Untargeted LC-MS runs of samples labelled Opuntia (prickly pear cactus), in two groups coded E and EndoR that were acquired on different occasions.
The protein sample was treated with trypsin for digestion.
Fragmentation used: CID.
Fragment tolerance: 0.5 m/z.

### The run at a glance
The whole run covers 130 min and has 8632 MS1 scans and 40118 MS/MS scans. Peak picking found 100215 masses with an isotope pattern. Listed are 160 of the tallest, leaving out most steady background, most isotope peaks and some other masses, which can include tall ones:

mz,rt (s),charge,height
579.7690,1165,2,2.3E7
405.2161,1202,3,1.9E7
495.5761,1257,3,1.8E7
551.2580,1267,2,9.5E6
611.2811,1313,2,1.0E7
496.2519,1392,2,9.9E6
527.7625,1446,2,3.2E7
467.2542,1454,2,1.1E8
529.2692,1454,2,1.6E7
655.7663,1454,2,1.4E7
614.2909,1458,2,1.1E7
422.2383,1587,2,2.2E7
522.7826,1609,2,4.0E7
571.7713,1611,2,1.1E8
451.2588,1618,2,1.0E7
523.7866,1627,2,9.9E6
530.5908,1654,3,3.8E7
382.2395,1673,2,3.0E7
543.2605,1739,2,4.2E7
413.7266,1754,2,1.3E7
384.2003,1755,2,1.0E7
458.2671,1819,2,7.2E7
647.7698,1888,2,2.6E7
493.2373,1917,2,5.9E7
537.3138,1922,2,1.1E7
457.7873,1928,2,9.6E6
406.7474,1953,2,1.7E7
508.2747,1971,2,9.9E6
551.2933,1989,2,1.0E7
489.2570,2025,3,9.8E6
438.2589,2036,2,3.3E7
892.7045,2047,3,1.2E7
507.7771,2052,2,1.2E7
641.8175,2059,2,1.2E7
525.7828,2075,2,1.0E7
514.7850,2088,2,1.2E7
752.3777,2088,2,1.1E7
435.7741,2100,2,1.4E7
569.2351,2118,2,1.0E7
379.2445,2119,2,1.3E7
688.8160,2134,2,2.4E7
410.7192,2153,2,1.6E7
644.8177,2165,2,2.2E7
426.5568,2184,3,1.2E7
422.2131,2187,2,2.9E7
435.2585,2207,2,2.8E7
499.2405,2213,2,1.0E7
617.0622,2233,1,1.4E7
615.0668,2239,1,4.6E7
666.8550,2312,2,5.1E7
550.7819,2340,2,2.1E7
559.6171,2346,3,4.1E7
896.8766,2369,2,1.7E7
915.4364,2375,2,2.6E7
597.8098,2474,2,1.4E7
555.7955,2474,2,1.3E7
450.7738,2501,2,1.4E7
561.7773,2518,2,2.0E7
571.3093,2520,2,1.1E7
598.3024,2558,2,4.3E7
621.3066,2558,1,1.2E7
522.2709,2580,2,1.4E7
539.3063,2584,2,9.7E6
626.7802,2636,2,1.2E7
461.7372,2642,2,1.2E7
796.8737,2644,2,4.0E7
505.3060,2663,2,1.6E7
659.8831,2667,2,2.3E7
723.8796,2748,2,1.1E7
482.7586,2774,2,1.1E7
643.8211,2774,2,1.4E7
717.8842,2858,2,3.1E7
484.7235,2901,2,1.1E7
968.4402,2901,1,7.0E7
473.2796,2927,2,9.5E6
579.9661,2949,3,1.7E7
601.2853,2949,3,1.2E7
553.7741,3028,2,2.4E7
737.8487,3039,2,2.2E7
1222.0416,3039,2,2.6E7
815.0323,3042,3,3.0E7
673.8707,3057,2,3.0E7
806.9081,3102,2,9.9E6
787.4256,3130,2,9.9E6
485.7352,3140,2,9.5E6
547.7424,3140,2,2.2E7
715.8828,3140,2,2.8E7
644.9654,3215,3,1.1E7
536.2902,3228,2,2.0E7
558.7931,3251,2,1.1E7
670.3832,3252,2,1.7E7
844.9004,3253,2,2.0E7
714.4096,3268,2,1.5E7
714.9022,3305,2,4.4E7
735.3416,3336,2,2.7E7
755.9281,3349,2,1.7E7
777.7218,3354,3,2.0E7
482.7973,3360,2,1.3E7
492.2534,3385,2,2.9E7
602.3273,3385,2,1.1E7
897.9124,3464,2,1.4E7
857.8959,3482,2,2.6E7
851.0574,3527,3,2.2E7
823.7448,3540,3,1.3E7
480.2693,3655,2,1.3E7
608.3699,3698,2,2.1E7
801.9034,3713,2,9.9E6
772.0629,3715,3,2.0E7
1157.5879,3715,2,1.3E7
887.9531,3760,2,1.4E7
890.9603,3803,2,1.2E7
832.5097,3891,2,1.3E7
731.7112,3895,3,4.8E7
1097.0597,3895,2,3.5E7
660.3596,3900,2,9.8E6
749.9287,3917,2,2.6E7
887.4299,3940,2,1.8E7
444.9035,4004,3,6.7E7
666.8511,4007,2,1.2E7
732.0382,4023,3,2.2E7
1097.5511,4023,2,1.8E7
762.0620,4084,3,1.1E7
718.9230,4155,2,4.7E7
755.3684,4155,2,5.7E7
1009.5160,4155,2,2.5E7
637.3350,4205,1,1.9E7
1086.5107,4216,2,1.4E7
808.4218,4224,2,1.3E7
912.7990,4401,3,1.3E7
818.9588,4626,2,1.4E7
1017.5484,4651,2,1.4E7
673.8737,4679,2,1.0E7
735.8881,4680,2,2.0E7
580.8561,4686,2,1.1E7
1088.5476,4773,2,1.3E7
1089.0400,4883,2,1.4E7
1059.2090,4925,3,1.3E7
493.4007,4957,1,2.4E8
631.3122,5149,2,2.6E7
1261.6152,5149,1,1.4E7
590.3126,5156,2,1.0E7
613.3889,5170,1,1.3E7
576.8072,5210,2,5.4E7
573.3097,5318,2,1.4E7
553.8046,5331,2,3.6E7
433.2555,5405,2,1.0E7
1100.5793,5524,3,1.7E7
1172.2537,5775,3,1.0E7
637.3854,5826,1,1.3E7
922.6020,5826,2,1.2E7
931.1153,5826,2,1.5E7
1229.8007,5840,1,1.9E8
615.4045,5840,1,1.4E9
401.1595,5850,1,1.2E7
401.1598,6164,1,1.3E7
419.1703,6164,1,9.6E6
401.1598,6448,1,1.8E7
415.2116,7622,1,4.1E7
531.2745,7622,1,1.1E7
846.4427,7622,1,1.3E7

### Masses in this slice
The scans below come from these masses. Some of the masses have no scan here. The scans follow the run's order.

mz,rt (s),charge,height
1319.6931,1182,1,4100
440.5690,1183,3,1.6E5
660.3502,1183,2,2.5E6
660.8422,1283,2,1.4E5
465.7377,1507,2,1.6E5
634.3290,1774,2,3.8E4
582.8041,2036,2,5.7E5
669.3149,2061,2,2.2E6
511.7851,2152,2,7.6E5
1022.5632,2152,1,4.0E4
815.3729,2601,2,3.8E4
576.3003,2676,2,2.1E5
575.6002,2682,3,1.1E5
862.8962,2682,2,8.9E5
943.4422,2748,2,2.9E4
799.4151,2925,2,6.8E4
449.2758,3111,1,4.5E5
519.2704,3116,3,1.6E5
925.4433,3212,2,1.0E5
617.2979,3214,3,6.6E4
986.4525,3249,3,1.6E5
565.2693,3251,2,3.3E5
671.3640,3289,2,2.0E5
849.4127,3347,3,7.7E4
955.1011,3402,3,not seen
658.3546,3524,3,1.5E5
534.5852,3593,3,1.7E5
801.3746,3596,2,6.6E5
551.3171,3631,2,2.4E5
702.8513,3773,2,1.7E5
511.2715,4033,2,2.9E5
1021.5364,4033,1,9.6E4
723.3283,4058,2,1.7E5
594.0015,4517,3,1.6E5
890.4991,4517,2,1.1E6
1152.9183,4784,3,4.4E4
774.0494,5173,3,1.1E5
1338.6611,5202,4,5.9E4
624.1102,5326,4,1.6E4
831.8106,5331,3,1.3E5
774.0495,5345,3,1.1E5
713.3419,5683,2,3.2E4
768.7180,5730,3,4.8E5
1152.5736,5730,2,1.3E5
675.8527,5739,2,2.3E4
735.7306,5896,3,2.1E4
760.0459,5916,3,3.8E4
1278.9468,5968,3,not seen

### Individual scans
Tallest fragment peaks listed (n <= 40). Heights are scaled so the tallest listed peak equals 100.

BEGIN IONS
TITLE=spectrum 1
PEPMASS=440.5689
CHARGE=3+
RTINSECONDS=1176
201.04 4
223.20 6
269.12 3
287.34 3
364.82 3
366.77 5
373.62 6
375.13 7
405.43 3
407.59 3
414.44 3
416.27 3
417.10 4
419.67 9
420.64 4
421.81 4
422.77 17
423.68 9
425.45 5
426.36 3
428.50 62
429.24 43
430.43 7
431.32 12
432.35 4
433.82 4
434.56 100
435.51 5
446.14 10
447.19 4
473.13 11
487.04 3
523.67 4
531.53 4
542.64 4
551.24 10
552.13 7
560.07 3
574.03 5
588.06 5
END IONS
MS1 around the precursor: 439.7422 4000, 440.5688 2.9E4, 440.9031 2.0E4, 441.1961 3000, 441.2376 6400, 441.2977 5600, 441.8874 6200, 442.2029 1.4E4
What each peak is:
201.04  b2+
375.13  y3+
417.10  y8++
428.50  b9-H2O++
434.56  parent-H2O+++
446.14  y4+
447.19  y4+ 13C
473.13  b10++
487.04  b5+
551.24  y11-H2O++
Likeliest peptide: VTNTATGTQATVR [99%]

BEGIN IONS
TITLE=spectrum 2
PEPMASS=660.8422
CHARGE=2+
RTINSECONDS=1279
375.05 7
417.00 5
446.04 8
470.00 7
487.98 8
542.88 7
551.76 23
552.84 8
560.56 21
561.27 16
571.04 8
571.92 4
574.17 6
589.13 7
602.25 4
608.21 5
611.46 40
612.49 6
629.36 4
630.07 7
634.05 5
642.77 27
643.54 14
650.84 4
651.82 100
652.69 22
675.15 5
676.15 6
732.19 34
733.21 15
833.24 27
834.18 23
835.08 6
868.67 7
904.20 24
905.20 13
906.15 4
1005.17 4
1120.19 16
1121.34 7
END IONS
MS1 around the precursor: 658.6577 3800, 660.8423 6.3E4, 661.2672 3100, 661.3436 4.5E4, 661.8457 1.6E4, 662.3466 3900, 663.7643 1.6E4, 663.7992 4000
What each peak is:
375.05  y3+
417.00  b4+
446.04  y4+
470.00  b5-H2O+
487.98  b5+
551.76  y11-H2O++
560.56  y11++
571.04  b6-H2O+
571.92  b6-H2O+ 13C
574.17  y5+
589.13  b6+
611.46  y12++
651.82  parent-H2O++
675.15  y6+
732.19  y7+
733.21  y7+ 13C
833.24  y8+
904.20  y9+
905.20  y9+ 13C
1120.19  y11+
1121.34  y11+ 13C
Likeliest peptide: VTN[Deamidated]TATGTQATVR [95%]

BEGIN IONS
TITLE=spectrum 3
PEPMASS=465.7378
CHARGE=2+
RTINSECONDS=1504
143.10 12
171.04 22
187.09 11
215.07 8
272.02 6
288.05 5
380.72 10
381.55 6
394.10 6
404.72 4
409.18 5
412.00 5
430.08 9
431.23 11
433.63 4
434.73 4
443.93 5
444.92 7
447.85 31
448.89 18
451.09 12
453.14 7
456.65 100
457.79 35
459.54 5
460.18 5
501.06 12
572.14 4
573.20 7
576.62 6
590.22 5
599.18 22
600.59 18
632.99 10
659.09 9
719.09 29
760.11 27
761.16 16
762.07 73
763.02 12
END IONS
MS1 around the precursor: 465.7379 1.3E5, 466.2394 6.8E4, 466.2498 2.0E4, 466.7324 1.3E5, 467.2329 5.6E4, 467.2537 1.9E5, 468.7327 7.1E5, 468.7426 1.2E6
What each peak is:
143.10  a2+
171.04  b2+
272.02  b3+
380.72  y6++
412.00  b5-H2O+
430.08  b5+
456.65  parent-H2O++
501.06  y3+
572.14  y4+
659.09  y5+
760.11  y6+
761.16  y6+ 13C
Likeliest peptide: AVTSAYYR [60%] or none of these [40%]

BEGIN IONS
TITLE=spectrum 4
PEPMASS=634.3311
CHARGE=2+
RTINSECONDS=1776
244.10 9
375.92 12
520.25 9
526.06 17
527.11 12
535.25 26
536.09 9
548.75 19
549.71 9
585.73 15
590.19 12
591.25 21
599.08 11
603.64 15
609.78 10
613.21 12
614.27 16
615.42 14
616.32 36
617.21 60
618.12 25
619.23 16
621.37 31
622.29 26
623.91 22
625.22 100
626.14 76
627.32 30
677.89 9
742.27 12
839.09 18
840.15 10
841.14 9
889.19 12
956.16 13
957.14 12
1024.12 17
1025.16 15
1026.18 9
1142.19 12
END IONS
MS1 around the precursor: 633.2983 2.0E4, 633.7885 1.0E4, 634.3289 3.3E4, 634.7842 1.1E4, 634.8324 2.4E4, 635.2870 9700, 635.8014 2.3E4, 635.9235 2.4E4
What each peak is:
244.10  y2+
526.06  y5+
535.25  y10++
613.21  b6+
625.22  parent-H2O++
742.27  b7+
839.09  b8+
840.15  b8+ 13C
956.16  y9+
1024.12  b10+
Likeliest peptide: VVIDGEEPGQPK [99%]

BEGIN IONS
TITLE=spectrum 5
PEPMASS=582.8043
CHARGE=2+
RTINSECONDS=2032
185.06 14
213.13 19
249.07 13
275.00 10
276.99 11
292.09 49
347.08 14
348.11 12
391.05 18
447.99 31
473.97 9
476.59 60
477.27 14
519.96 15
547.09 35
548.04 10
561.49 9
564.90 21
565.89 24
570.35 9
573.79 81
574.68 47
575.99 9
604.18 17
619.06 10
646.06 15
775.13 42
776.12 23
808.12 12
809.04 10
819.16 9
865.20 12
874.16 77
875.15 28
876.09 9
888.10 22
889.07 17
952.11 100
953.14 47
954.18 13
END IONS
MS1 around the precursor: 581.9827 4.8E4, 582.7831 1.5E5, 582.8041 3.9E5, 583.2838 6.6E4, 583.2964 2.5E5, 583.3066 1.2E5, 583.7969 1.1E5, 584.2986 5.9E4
What each peak is:
185.06  a2+
213.13  b2+
476.59  y9++
573.79  parent-H2O++
604.18  y5+
808.12  y7+
865.20  y8+
952.11  y9+
953.14  y9+ 13C
Likeliest peptide: LVSGGFDNTVR [55%] or none of these [45%]

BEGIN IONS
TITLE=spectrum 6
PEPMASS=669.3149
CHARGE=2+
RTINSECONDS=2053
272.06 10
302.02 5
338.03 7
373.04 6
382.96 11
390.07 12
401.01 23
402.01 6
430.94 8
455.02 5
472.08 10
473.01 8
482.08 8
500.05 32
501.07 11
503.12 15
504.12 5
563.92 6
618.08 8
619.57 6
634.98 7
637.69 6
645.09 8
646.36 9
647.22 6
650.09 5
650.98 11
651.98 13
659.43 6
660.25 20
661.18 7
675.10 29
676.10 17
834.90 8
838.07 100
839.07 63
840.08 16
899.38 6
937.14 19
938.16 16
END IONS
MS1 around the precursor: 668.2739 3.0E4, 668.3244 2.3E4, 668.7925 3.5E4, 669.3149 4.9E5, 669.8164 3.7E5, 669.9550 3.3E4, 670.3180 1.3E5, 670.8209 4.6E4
What each peak is:
272.06  b3+
338.03  y6++
382.96  b4-H2O+
390.07  y3+
401.01  b4+
402.01  b4+ 13C
472.08  a5+
482.08  b5-H2O+
500.05  b5+
501.07  b5+ 13C
503.12  y4+
504.12  y4+ 13C
618.08  y5+
619.57  y11++
645.09  b6-H2O+
660.25  parent-H2O++
675.10  y6+
838.07  y7+
839.07  y7+ 13C
937.14  y8+
Likeliest peptide: VGDEVYGN[Deamidated]INEK [90%] or VGDEVYGNIN[Deamidated]EK [5%]

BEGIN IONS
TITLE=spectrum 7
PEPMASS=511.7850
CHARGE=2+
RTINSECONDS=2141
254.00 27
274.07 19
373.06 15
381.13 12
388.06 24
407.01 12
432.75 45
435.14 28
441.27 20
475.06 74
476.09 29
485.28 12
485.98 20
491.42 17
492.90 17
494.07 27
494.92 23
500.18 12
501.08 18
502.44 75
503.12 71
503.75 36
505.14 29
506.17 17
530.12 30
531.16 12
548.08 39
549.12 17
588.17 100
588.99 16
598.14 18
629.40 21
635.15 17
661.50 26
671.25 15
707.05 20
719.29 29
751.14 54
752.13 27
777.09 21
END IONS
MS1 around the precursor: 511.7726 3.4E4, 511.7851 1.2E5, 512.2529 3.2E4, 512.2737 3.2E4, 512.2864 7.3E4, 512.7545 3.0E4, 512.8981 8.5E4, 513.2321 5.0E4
What each peak is:
254.00  b3-H2O+
274.07  y2+
388.06  y3+
432.75  y7++
435.14  b4+
475.06  y4+
476.09  y4+ 13C
502.44  parent-H2O++
530.12  b5-H2O+
531.16  b5-H2O+ 13C
548.08  b5+
549.12  b5+ 13C
588.17  y5+
588.99  y5+ 13C
635.15  b6+
751.14  y6+
752.13  y6+ 13C
Likeliest peptide: GTIYLSNVR [99%]

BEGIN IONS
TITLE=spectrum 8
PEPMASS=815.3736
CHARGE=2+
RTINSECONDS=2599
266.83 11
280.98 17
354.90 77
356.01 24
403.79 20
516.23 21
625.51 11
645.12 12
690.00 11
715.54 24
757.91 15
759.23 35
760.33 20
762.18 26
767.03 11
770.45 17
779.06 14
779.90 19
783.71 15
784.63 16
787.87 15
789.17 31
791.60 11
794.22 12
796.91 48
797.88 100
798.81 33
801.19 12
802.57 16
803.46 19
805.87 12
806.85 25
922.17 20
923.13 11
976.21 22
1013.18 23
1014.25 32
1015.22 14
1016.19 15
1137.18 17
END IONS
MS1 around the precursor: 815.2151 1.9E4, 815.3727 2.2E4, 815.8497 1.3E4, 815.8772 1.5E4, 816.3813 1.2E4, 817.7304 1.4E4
What each peak is:
516.23  y4+
645.12  y5+
690.00  b6-H2O+
759.23  y6+
760.33  y6+ 13C
922.17  y7+
923.13  y7+ 13C
1137.18  y9+
Likeliest peptide: EAYESQYNEN[Deamidated]LIR [85%] or none of these [15%]

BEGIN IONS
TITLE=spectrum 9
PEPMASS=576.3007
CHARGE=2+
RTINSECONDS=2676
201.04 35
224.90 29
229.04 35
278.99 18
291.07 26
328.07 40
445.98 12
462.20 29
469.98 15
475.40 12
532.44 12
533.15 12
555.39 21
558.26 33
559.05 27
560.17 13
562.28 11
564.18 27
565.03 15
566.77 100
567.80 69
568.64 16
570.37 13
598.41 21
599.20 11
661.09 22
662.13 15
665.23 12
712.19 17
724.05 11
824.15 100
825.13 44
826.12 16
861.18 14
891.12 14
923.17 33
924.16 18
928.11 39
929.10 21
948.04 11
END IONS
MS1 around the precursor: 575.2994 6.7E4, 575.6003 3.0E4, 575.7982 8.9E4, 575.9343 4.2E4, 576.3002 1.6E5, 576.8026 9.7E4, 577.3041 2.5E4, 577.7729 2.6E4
What each peak is:
201.04  a2+
229.04  b2+
291.07  y3+
328.07  b3+
462.20  y8++
533.15  y5+
661.09  y6+
824.15  y7+
825.13  y7+ 13C
861.18  b7+
923.17  y8+
924.16  y8+ 13C
Likeliest peptide: DLVYQEISGK [98%]

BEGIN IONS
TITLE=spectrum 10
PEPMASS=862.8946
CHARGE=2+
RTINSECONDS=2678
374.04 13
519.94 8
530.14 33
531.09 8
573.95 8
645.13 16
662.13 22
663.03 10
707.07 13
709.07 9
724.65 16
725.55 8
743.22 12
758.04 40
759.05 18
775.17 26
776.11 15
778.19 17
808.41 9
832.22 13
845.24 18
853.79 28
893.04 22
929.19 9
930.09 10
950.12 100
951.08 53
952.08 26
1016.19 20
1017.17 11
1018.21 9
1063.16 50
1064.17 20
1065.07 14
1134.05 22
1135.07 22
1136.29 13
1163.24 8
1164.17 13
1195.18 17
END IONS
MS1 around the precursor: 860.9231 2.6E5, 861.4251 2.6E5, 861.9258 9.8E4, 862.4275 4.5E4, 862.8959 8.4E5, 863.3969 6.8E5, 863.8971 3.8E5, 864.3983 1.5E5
What each peak is:
374.04  y3+
530.14  y5+
531.09  y5+ 13C
709.07  b6+
743.22  y7+
778.19  b7-H2O+
853.79  parent-H2O++
929.19  y9+
1016.19  y10+
1017.17  y10+ 13C
1163.24  y11+
1195.18  b11+
Likeliest peptide: DGQC[Carbamidomethyl]TFSADNVGVQVK [90%]

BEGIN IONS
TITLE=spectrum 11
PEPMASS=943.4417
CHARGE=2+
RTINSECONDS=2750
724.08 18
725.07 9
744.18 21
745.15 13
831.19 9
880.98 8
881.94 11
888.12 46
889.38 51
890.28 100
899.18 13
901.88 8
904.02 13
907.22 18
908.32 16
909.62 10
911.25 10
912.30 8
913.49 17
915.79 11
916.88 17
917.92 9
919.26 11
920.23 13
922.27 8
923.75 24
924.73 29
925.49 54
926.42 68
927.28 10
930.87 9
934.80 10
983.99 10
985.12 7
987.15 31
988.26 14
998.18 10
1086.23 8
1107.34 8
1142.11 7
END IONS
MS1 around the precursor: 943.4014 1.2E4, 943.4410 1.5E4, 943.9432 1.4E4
What each peak is:
744.18  y6+
831.19  y7+
888.12  y8+
899.18  b7+
987.15  y9+
988.26  y9+ 13C
998.18  b8+
1086.23  y10+
1142.11  b10+
Likeliest peptide: FYSNC[Carbamidomethyl]QVVGSPEEITR [90%]

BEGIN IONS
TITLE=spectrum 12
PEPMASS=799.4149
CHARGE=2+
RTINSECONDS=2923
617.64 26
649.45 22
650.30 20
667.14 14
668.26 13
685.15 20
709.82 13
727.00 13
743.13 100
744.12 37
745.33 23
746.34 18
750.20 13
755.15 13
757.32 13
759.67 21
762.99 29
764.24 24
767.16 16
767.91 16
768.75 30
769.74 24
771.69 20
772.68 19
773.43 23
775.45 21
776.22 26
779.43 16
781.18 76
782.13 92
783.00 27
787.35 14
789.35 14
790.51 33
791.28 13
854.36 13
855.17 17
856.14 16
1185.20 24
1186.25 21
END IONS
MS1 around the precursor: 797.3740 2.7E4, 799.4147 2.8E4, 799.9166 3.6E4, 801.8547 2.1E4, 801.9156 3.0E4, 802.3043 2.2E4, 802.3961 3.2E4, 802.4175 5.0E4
What each peak is:
727.00  b6+
743.13  y7+
744.12  y7+ 13C
790.51  parent-H2O++
855.17  b7+
1185.20  y11+
1186.25  y11+ 13C
Likeliest peptide: WLIGQEQPPESVSK [90%]

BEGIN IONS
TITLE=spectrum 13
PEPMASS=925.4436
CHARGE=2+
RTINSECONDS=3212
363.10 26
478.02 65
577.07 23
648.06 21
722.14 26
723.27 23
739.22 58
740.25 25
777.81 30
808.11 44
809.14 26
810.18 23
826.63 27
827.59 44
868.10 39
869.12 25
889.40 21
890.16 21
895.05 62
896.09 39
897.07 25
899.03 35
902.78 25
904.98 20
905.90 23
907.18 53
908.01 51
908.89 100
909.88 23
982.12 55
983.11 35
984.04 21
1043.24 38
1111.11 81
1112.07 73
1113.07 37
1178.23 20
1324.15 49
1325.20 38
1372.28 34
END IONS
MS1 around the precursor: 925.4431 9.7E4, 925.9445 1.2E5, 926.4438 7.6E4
What each peak is:
363.10  y3+
478.02  y4+
577.07  y5+
648.06  y6+
722.14  b7-NH3+
739.22  b7+
740.25  b7+ 13C
808.11  y7+
809.14  y7+ 13C
868.10  b8+
869.12  b8+ 13C
895.05  y8+
896.09  y8+ 13C
982.12  y9+
983.11  y9+ 13C
1111.11  y10+
1324.15  y12+
1325.20  y12+ 13C
1372.28  b13+
Likeliest peptide: IAEIVNVESSC[Carbamidomethyl]AVDGMR [99%]

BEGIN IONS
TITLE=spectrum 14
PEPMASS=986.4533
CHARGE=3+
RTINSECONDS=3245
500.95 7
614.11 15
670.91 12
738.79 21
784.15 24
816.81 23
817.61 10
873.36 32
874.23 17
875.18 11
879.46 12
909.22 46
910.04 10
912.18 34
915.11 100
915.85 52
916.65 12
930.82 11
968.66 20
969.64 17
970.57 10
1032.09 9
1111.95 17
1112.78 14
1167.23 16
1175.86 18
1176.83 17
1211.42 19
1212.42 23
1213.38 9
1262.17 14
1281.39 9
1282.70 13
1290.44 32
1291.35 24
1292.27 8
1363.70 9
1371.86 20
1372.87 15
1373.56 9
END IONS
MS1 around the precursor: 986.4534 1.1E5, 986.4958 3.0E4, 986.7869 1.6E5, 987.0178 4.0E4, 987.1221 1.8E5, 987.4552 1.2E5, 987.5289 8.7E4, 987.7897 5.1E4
What each peak is:
738.79  y13++
816.81  y14++
873.36  y15++
912.18  b16++
915.11  y24+++
930.82  y16++
1032.09  y18++
1111.95  y19++
1167.23  y20-H2O++
1175.86  y20++
1211.42  y21++
1212.42  b11+
1213.38  b11+ 13C
1262.17  y22++
1290.44  y23++
Likeliest peptide: TLYGTAQC[Carbamidomethyl]TTDLRPEDC[Carbamidomethyl]AQC[Carbamidomethyl]LDAAVK [90%]

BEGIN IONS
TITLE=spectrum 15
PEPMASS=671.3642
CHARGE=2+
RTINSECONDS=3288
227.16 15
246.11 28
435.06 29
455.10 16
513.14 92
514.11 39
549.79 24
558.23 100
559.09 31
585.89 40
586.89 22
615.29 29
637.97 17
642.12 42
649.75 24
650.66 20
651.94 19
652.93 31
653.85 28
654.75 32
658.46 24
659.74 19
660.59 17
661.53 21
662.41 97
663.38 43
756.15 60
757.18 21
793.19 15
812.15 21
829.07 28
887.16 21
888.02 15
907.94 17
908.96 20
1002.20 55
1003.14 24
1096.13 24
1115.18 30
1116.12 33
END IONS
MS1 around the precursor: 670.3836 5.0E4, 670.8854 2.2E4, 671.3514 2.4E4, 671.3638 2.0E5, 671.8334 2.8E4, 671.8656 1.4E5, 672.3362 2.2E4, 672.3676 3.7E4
What each peak is:
227.16  b2+
246.11  y2+
455.10  b4+
513.14  y5+
514.11  y5+ 13C
558.23  y10++
585.89  b5+
642.12  y6+
662.41  parent-H2O++
756.15  y7+
757.18  y7+ 13C
812.15  b7-NH3+
829.07  b7+
887.16  y8+
888.02  y8+ 13C
1002.20  y9+
1003.14  y9+ 13C
1096.13  b10+
1115.18  y10+
Likeliest peptide: LLLDMNEPAVAR [99%]

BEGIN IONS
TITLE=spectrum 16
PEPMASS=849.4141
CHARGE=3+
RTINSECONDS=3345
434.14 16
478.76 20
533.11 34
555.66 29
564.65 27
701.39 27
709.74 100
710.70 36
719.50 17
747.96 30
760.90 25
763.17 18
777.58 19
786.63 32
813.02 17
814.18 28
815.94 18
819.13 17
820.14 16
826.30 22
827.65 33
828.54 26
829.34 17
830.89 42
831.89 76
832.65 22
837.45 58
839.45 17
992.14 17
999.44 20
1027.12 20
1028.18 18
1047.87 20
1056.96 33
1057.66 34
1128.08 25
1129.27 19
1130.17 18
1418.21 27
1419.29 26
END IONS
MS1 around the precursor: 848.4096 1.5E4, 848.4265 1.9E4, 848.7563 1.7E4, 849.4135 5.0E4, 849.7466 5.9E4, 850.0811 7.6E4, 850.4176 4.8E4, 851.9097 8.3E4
What each peak is:
434.14  y4+
478.76  b9++
533.11  y5+
564.65  b11++
709.74  y13++
786.63  y15-H2O++
827.65  b16++
1027.12  b10+
1047.87  b20-H2O++
1056.96  b20++
1128.08  b11+
1129.27  b11+ 13C
1418.21  y13+
1419.29  y13+ 13C
Likeliest peptide: AHTDM[Oxidation]VTAIATPIDNSDMIVTASR [90%]

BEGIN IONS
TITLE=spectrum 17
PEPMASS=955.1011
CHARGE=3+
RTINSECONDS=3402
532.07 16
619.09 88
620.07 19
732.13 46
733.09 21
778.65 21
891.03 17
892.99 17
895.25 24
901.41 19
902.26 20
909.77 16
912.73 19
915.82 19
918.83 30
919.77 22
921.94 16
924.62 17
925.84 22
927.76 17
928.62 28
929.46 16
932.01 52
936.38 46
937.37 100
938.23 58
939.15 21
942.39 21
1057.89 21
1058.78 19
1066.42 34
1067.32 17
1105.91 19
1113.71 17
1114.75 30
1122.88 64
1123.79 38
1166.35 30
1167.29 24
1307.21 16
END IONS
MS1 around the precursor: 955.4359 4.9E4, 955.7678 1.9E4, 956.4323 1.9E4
What each peak is:
532.07  y4+
619.09  y5+
620.07  y5+ 13C
732.13  y6+
733.09  y6+ 13C
902.26  b16++
912.73  y15++
932.01  y8+
1066.42  b19++
1113.71  y19++ or b20-H2O++
1122.88  b20++
1166.35  b21++
Likeliest peptide: VAMTHPMAVTNC[Carbamidomethyl]NIDM[Oxidation]ESLISDQNR [30%] or VAM[Oxidation]THPMAVTNC[Carbamidomethyl]NIDMESLISDQNR [30%] or VAMTHPM[Oxidation]AVTNC[Carbamidomethyl]NIDMESLISDQNR [25%]

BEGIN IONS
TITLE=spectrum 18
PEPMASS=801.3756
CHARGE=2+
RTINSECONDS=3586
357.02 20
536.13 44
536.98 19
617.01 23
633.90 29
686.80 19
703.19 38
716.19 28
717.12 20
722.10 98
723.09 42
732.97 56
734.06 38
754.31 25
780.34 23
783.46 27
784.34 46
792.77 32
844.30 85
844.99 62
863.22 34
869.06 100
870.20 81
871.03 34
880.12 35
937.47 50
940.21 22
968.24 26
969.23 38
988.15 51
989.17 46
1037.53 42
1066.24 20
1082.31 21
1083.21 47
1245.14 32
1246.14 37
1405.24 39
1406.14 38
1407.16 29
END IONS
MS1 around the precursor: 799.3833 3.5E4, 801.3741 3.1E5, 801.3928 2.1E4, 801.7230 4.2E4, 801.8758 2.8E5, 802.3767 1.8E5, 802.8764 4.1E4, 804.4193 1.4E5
What each peak is:
357.02  b3+
536.13  y4+
536.98  y4+ 13C
617.01  b5-NH3+
633.90  b5+
703.19  y11++
716.19  b6-NH3+
722.10  y6+
723.09  y6+ 13C
732.97  b6+
869.06  y7+
880.12  b7+
968.24  y8+
1066.24  b9+
1082.31  y9+
1245.14  y10+
1405.24  y11+
1406.14  y11+ 13C
Likeliest peptide: PVC[Carbamidomethyl]YNVFGEFQNK [99%]

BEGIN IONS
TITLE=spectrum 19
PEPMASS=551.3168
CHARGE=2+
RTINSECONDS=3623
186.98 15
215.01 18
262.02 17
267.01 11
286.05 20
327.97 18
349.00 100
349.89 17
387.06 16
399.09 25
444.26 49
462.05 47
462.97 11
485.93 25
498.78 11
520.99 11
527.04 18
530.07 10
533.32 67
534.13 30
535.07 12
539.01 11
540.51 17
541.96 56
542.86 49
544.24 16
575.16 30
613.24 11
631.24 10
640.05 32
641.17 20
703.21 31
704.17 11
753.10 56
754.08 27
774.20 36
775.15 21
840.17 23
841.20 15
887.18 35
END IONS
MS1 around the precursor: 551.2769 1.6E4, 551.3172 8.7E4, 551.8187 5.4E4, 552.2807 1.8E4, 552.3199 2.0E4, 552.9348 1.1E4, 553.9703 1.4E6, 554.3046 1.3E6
What each peak is:
186.98  a2+
215.01  b2+
262.02  y2+
327.97  b3+
349.00  y3+
399.09  b4+
444.26  y8++
462.05  y4+
462.97  y4+ 13C
527.04  b5+
541.96  parent-H2O++
575.16  y5+
640.05  b6+
703.21  y6+
704.17  y6+ 13C
753.10  b7+
754.08  b7+ 13C
774.20  y7+
775.15  y7+ 13C
840.17  b8+
841.20  b8+ 13C
887.18  y8+
Likeliest peptide: DVIAQIISSR [99%]

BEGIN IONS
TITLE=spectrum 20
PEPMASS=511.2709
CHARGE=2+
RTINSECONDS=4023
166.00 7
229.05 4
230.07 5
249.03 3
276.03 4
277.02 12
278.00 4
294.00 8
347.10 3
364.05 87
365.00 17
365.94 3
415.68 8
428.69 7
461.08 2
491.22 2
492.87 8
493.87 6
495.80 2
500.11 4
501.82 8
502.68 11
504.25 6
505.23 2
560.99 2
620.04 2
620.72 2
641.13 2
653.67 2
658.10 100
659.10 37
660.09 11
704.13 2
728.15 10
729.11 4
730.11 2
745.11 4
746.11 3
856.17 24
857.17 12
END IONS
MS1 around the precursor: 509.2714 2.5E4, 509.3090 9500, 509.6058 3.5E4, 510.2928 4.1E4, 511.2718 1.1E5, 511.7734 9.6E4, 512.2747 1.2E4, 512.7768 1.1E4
What each peak is:
166.00  y1+
249.03  a2+
276.03  y2-H2O+
277.02  b2+
294.00  y2+
364.05  b3+
365.00  b3+ 13C
461.08  b4+
500.11  b5-H2O+
504.25  y4+
505.23  y4+ 13C
641.13  y6-NH3+
658.10  y6+
659.10  y6+ 13C
728.15  b7+ or y7-NH3+
745.11  y7+
856.17  b8+
857.17  b8+ 13C
Likeliest peptide: YISPGPIQF [99%]

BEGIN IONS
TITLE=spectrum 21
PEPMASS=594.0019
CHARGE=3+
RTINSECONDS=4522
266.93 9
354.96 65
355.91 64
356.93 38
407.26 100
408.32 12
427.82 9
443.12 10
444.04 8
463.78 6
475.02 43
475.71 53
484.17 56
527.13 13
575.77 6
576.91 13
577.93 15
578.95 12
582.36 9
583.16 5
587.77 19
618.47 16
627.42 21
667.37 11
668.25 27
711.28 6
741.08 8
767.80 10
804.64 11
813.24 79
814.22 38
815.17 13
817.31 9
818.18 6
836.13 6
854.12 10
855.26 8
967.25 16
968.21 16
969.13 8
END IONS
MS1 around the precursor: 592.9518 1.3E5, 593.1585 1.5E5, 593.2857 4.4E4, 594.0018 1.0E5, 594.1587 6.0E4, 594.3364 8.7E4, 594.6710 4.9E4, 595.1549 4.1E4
What each peak is:
407.26  y7++
427.82  b7++ or b3+
463.78  y8++
475.02  b8-H2O++
484.17  b8++
527.13  b4+
627.42  y11++
711.28  b12++
741.08  y13++
767.80  b13++
813.24  y7+
814.22  y7+ 13C
817.31  b14++
836.13  b7-H2O+
854.12  b7+
967.25  b8+
Likeliest peptide: LWQVPETLPEEVLVK [99%]

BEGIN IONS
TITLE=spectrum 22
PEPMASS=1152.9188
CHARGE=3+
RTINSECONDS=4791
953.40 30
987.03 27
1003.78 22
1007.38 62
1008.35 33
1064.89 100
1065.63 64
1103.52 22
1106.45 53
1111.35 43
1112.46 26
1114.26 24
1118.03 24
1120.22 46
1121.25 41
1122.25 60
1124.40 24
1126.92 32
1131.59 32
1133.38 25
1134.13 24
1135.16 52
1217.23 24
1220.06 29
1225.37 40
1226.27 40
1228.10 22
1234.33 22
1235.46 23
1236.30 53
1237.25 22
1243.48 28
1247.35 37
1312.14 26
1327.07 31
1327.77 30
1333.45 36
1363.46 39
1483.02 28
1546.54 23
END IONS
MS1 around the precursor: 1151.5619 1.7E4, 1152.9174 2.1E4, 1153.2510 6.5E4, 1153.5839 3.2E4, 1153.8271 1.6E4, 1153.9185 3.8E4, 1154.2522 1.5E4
What each peak is:
953.40  b20++
1003.78  b21++
1007.38  y9+
1008.35  y9+ 13C
1106.45  y10+
1225.37  b25++
1234.33  y11+
1236.30  y23++
1333.45  y25++
1363.46  b27++ or y12+
1546.54  y31++
Likeliest peptide: M[Oxidation]FAGAGGALGHPPPDSPTLDTSEQVYISSLALLK [90%]

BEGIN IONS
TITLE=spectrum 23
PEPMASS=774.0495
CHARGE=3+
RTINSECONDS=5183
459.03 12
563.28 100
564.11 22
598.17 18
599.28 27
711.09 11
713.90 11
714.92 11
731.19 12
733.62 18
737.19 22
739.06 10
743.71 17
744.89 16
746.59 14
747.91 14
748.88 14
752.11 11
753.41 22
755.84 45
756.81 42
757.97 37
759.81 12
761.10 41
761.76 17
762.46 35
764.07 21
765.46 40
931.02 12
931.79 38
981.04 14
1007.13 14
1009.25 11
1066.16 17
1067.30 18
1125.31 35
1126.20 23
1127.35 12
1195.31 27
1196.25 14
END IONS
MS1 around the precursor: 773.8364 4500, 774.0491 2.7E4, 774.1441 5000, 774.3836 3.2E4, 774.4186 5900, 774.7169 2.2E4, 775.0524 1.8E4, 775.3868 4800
What each peak is:
459.03  b4+
563.28  y11++
598.17  b11++
599.28  y12++
713.90  y14++
759.81  b14++
931.79  y18++
981.04  y19++
1009.25  y20++
1066.16  y21++
1125.31  y11+
1126.20  y11+ 13C
1195.31  b11+
1196.25  b11+ 13C
Likeliest peptide: [Acetyl]-M[Oxidation]LGVFNSSMVAPPEELVAAGSR [70%] or [Acetyl]-MLGVFNSSM[Oxidation]VAPPEELVAAGSR [20%]

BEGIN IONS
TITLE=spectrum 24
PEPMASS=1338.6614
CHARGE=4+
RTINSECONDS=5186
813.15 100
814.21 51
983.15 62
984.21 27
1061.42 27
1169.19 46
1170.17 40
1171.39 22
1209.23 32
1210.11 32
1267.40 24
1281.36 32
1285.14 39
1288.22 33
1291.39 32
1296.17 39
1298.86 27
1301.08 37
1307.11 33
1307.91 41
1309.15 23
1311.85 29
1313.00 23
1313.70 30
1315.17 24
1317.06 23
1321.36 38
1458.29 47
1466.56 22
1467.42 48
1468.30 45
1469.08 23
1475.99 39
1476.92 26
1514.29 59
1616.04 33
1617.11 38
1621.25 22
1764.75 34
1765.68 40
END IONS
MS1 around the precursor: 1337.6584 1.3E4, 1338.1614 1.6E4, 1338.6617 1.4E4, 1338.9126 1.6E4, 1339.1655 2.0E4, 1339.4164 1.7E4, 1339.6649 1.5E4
What each peak is: nothing assigned
Likeliest peptide: none found

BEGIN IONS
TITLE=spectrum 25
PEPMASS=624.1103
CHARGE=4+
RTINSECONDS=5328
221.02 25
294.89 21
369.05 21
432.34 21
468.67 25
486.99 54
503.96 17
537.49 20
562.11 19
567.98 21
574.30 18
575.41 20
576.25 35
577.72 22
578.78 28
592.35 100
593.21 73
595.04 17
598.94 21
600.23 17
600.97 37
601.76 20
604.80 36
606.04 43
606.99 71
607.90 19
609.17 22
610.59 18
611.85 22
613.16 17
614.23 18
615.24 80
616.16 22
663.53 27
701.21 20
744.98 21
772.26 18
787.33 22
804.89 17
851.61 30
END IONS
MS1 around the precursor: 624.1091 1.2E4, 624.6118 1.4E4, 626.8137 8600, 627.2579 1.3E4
What each peak is:
432.34  b8++
595.04  b11-H2O++
600.23  y5+
804.89  b15++
851.61  y16++
Likeliest peptide: QKPLLIVAEDVDSEALATLILNK [90%]

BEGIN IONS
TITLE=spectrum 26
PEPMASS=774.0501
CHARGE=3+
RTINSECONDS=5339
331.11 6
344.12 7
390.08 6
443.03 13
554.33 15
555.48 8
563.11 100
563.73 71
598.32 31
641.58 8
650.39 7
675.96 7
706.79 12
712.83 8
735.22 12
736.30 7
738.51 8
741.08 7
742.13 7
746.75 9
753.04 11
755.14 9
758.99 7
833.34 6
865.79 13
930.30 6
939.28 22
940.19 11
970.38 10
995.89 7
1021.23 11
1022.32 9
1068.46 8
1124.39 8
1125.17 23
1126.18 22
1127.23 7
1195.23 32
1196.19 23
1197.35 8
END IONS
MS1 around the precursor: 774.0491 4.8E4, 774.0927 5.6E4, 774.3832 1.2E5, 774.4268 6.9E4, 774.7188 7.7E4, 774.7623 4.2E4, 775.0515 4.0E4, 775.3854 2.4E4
What each peak is:
390.08  y4+
443.03  b4+
563.11  y11++
598.32  b11++ or y12++
675.96  a6+
712.83  y14-H2O++
865.79  y17++
939.28  y18++
1021.23  b20-H2O++ or b20-NH3++
1124.39  b10+
1125.17  y11+
1195.23  b11+
Likeliest peptide: [Acetyl]-MLGVFNSSM[Oxidation]VAPPEELVAAGSR [90%]

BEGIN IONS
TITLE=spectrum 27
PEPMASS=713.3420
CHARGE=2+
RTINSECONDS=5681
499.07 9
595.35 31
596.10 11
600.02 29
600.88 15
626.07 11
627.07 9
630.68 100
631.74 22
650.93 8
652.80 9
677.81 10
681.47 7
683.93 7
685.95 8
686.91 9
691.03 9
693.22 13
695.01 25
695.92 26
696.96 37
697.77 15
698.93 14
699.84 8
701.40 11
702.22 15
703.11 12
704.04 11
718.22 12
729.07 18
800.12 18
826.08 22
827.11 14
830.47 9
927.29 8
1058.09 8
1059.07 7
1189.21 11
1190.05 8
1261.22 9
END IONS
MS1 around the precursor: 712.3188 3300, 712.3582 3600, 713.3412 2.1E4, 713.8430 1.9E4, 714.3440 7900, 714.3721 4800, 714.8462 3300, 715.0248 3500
What each peak is:
499.07  y4+
600.02  y5+
600.88  y5+ 13C
626.07  b6+
696.96  b7+
697.77  b7+ 13C
729.07  y6+
800.12  y7+
826.08  b8+
827.11  b8+ 13C
927.29  b9+
1058.09  b10+
1189.21  b11+
1190.05  b11+ 13C
Likeliest peptide: VGINEIAETMMAF [99%]

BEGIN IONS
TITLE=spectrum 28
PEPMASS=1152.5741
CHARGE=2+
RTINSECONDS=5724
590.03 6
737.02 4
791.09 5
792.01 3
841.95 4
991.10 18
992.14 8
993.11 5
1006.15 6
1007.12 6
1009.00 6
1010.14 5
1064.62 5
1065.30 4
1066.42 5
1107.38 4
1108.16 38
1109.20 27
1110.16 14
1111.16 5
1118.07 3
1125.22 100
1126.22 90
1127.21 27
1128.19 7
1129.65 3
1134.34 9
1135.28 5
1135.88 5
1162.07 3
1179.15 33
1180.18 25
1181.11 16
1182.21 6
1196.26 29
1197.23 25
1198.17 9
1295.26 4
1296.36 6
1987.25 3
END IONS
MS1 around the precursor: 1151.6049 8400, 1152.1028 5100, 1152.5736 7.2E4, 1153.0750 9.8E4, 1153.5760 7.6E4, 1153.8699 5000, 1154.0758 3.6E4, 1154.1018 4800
Compared with scan 26, this peptide measures about 15.99 Da lighter. Recurring here: that scan's y11+. Moved by the same mass: that scan's b10+ to 1108.16, b11+ to 1179.15.
What each peak is:
590.03  b5+
791.09  b7+
991.10  b9-H2O+
1009.00  b9+
1107.38  y11-H2O+
1108.16  b10+
1109.20  b10+ 13C
1125.22  y11+
1126.22  y11+ 13C
1162.07  b11-NH3+
1179.15  b11+
1180.18  b11+ 13C
1196.26  y12+
1197.23  y12+ 13C
1295.26  y13+
Likeliest peptide: [Acetyl]-MLGVFNSSMVAPPEELVAAGSR [90%]

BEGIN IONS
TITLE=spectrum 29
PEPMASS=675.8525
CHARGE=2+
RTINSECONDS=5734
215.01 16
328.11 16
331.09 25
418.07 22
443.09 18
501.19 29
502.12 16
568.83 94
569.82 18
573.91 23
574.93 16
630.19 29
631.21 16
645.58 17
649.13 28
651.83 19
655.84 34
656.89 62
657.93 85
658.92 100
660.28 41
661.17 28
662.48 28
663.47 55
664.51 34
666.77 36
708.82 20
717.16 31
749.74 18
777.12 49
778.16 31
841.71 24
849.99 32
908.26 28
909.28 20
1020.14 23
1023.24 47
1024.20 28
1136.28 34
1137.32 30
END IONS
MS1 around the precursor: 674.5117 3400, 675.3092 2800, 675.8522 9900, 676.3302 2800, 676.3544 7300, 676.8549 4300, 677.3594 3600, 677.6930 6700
What each peak is:
215.01  b2+
328.11  b3+
331.09  y3+
443.09  b4+
501.19  y5+
568.83  y10++
573.91  b5+
630.19  y6+
666.77  parent-H2O++
777.12  y7+
778.16  y7+ 13C
849.99  b7+
908.26  y8+
909.28  y8+ 13C
1020.14  b9+
1023.24  y9+
1024.20  y9+ 13C
1136.28  y10+
1137.32  y10+ 13C
Likeliest peptide: DVLDMFEGLLAK [99%]

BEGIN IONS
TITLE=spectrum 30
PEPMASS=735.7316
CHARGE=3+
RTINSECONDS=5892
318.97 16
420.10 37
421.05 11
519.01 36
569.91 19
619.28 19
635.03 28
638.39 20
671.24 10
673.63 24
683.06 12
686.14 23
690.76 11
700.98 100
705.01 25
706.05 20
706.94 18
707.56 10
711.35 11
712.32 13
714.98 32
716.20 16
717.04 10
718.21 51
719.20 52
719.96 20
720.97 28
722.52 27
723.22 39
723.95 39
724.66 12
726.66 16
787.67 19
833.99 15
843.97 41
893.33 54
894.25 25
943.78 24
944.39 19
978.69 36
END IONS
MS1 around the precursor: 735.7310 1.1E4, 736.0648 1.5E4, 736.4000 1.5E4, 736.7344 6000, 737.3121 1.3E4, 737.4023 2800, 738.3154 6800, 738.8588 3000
What each peak is:
318.97  y3+
420.10  y4+
421.05  y4+ 13C
519.01  y5+
720.97  b13-H2O++
787.67  b14++
843.97  b15++
893.33  b16++
944.39  b17++
978.69  b18-H2O++
Likeliest peptide: LYDLLLQNVADLSDLVTSGR [90%]

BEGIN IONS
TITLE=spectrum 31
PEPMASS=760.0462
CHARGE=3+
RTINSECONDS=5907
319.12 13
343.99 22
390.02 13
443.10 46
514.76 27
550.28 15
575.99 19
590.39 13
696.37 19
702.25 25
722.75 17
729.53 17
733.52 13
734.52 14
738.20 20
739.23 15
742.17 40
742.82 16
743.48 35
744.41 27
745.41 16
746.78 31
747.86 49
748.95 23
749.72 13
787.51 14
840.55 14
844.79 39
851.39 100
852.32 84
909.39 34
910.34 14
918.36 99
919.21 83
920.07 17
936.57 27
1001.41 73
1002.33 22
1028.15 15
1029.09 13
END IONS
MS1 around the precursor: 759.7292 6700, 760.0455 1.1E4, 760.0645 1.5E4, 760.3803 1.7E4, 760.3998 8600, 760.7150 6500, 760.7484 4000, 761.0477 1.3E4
What each peak is:
319.12  y3+
390.02  y4+
514.76  y10++
909.39  b17++
Likeliest peptide: M[Oxidation]LGVFNSSMVAPPEELVAAGSR [35%] or MLGVFNSSM[Oxidation]VAPPEELVAAGSR [25%] or none of these [40%]

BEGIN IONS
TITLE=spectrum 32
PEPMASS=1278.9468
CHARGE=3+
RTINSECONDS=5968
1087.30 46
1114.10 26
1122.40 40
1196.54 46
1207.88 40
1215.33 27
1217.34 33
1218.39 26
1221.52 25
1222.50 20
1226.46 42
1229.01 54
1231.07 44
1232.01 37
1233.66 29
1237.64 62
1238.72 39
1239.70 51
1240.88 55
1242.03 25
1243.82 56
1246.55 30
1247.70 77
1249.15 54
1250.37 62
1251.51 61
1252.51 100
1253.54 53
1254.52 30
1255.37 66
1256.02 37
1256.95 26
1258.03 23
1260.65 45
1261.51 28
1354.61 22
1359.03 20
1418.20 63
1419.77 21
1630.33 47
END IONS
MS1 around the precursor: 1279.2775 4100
What each peak is: nothing assigned
Likeliest peptide: not identified

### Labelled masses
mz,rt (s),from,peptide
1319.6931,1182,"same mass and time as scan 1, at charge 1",VTNTATGTQATVR
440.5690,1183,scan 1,VTNTATGTQATVR
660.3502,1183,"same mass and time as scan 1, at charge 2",VTNTATGTQATVR
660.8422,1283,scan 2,VTN[Deamidated]TATGTQATVR
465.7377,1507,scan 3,AVTSAYYR (uncertain)
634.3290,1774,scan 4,VVIDGEEPGQPK
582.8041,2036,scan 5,LVSGGFDNTVR (uncertain)
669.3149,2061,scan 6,VGDEVYGN[Deamidated]INEK (site uncertain)
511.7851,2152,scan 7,GTIYLSNVR
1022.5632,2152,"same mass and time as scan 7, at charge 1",GTIYLSNVR
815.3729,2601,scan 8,EAYESQYNEN[Deamidated]LIR
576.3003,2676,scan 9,DLVYQEISGK
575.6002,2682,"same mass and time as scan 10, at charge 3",DGQC[Carbamidomethyl]TFSADNVGVQVK
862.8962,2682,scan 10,DGQC[Carbamidomethyl]TFSADNVGVQVK
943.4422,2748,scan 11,FYSNC[Carbamidomethyl]QVVGSPEEITR
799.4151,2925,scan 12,WLIGQEQPPESVSK
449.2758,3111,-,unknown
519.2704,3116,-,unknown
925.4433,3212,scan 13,IAEIVNVESSC[Carbamidomethyl]AVDGMR
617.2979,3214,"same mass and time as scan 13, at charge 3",IAEIVNVESSC[Carbamidomethyl]AVDGMR
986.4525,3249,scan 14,TLYGTAQC[Carbamidomethyl]TTDLRPEDC[Carbamidomethyl]AQC[Carbamidomethyl]LDAAVK
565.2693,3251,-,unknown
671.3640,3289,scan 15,LLLDMNEPAVAR
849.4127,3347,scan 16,AHTDM[Oxidation]VTAIATPIDNSDMIVTASR
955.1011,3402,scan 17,VAMTHPMAVTNC[Carbamidomethyl]NIDM[Oxidation]ESLISDQNR (site uncertain)
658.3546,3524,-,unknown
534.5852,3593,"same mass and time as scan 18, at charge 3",PVC[Carbamidomethyl]YNVFGEFQNK
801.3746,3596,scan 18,PVC[Carbamidomethyl]YNVFGEFQNK
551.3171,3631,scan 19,DVIAQIISSR
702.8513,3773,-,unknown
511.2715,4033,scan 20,YISPGPIQF
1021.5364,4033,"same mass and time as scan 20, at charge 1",YISPGPIQF
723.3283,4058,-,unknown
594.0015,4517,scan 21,LWQVPETLPEEVLVK
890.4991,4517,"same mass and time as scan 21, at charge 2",LWQVPETLPEEVLVK
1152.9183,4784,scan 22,M[Oxidation]FAGAGGALGHPPPDSPTLDTSEQVYISSLALLK
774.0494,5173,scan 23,[Acetyl]-M[Oxidation]LGVFNSSMVAPPEELVAAGSR (site uncertain)
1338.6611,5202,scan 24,unknown
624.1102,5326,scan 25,QKPLLIVAEDVDSEALATLILNK
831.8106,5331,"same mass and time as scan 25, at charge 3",QKPLLIVAEDVDSEALATLILNK
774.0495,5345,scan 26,[Acetyl]-MLGVFNSSM[Oxidation]VAPPEELVAAGSR
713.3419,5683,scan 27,VGINEIAETMMAF
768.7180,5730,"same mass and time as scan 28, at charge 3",[Acetyl]-MLGVFNSSMVAPPEELVAAGSR
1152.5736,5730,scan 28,[Acetyl]-MLGVFNSSMVAPPEELVAAGSR
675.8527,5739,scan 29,DVLDMFEGLLAK
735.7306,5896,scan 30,LYDLLLQNVADLSDLVTSGR
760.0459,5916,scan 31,M[Oxidation]LGVFNSSMVAPPEELVAAGSR (only a guess)
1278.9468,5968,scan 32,unknown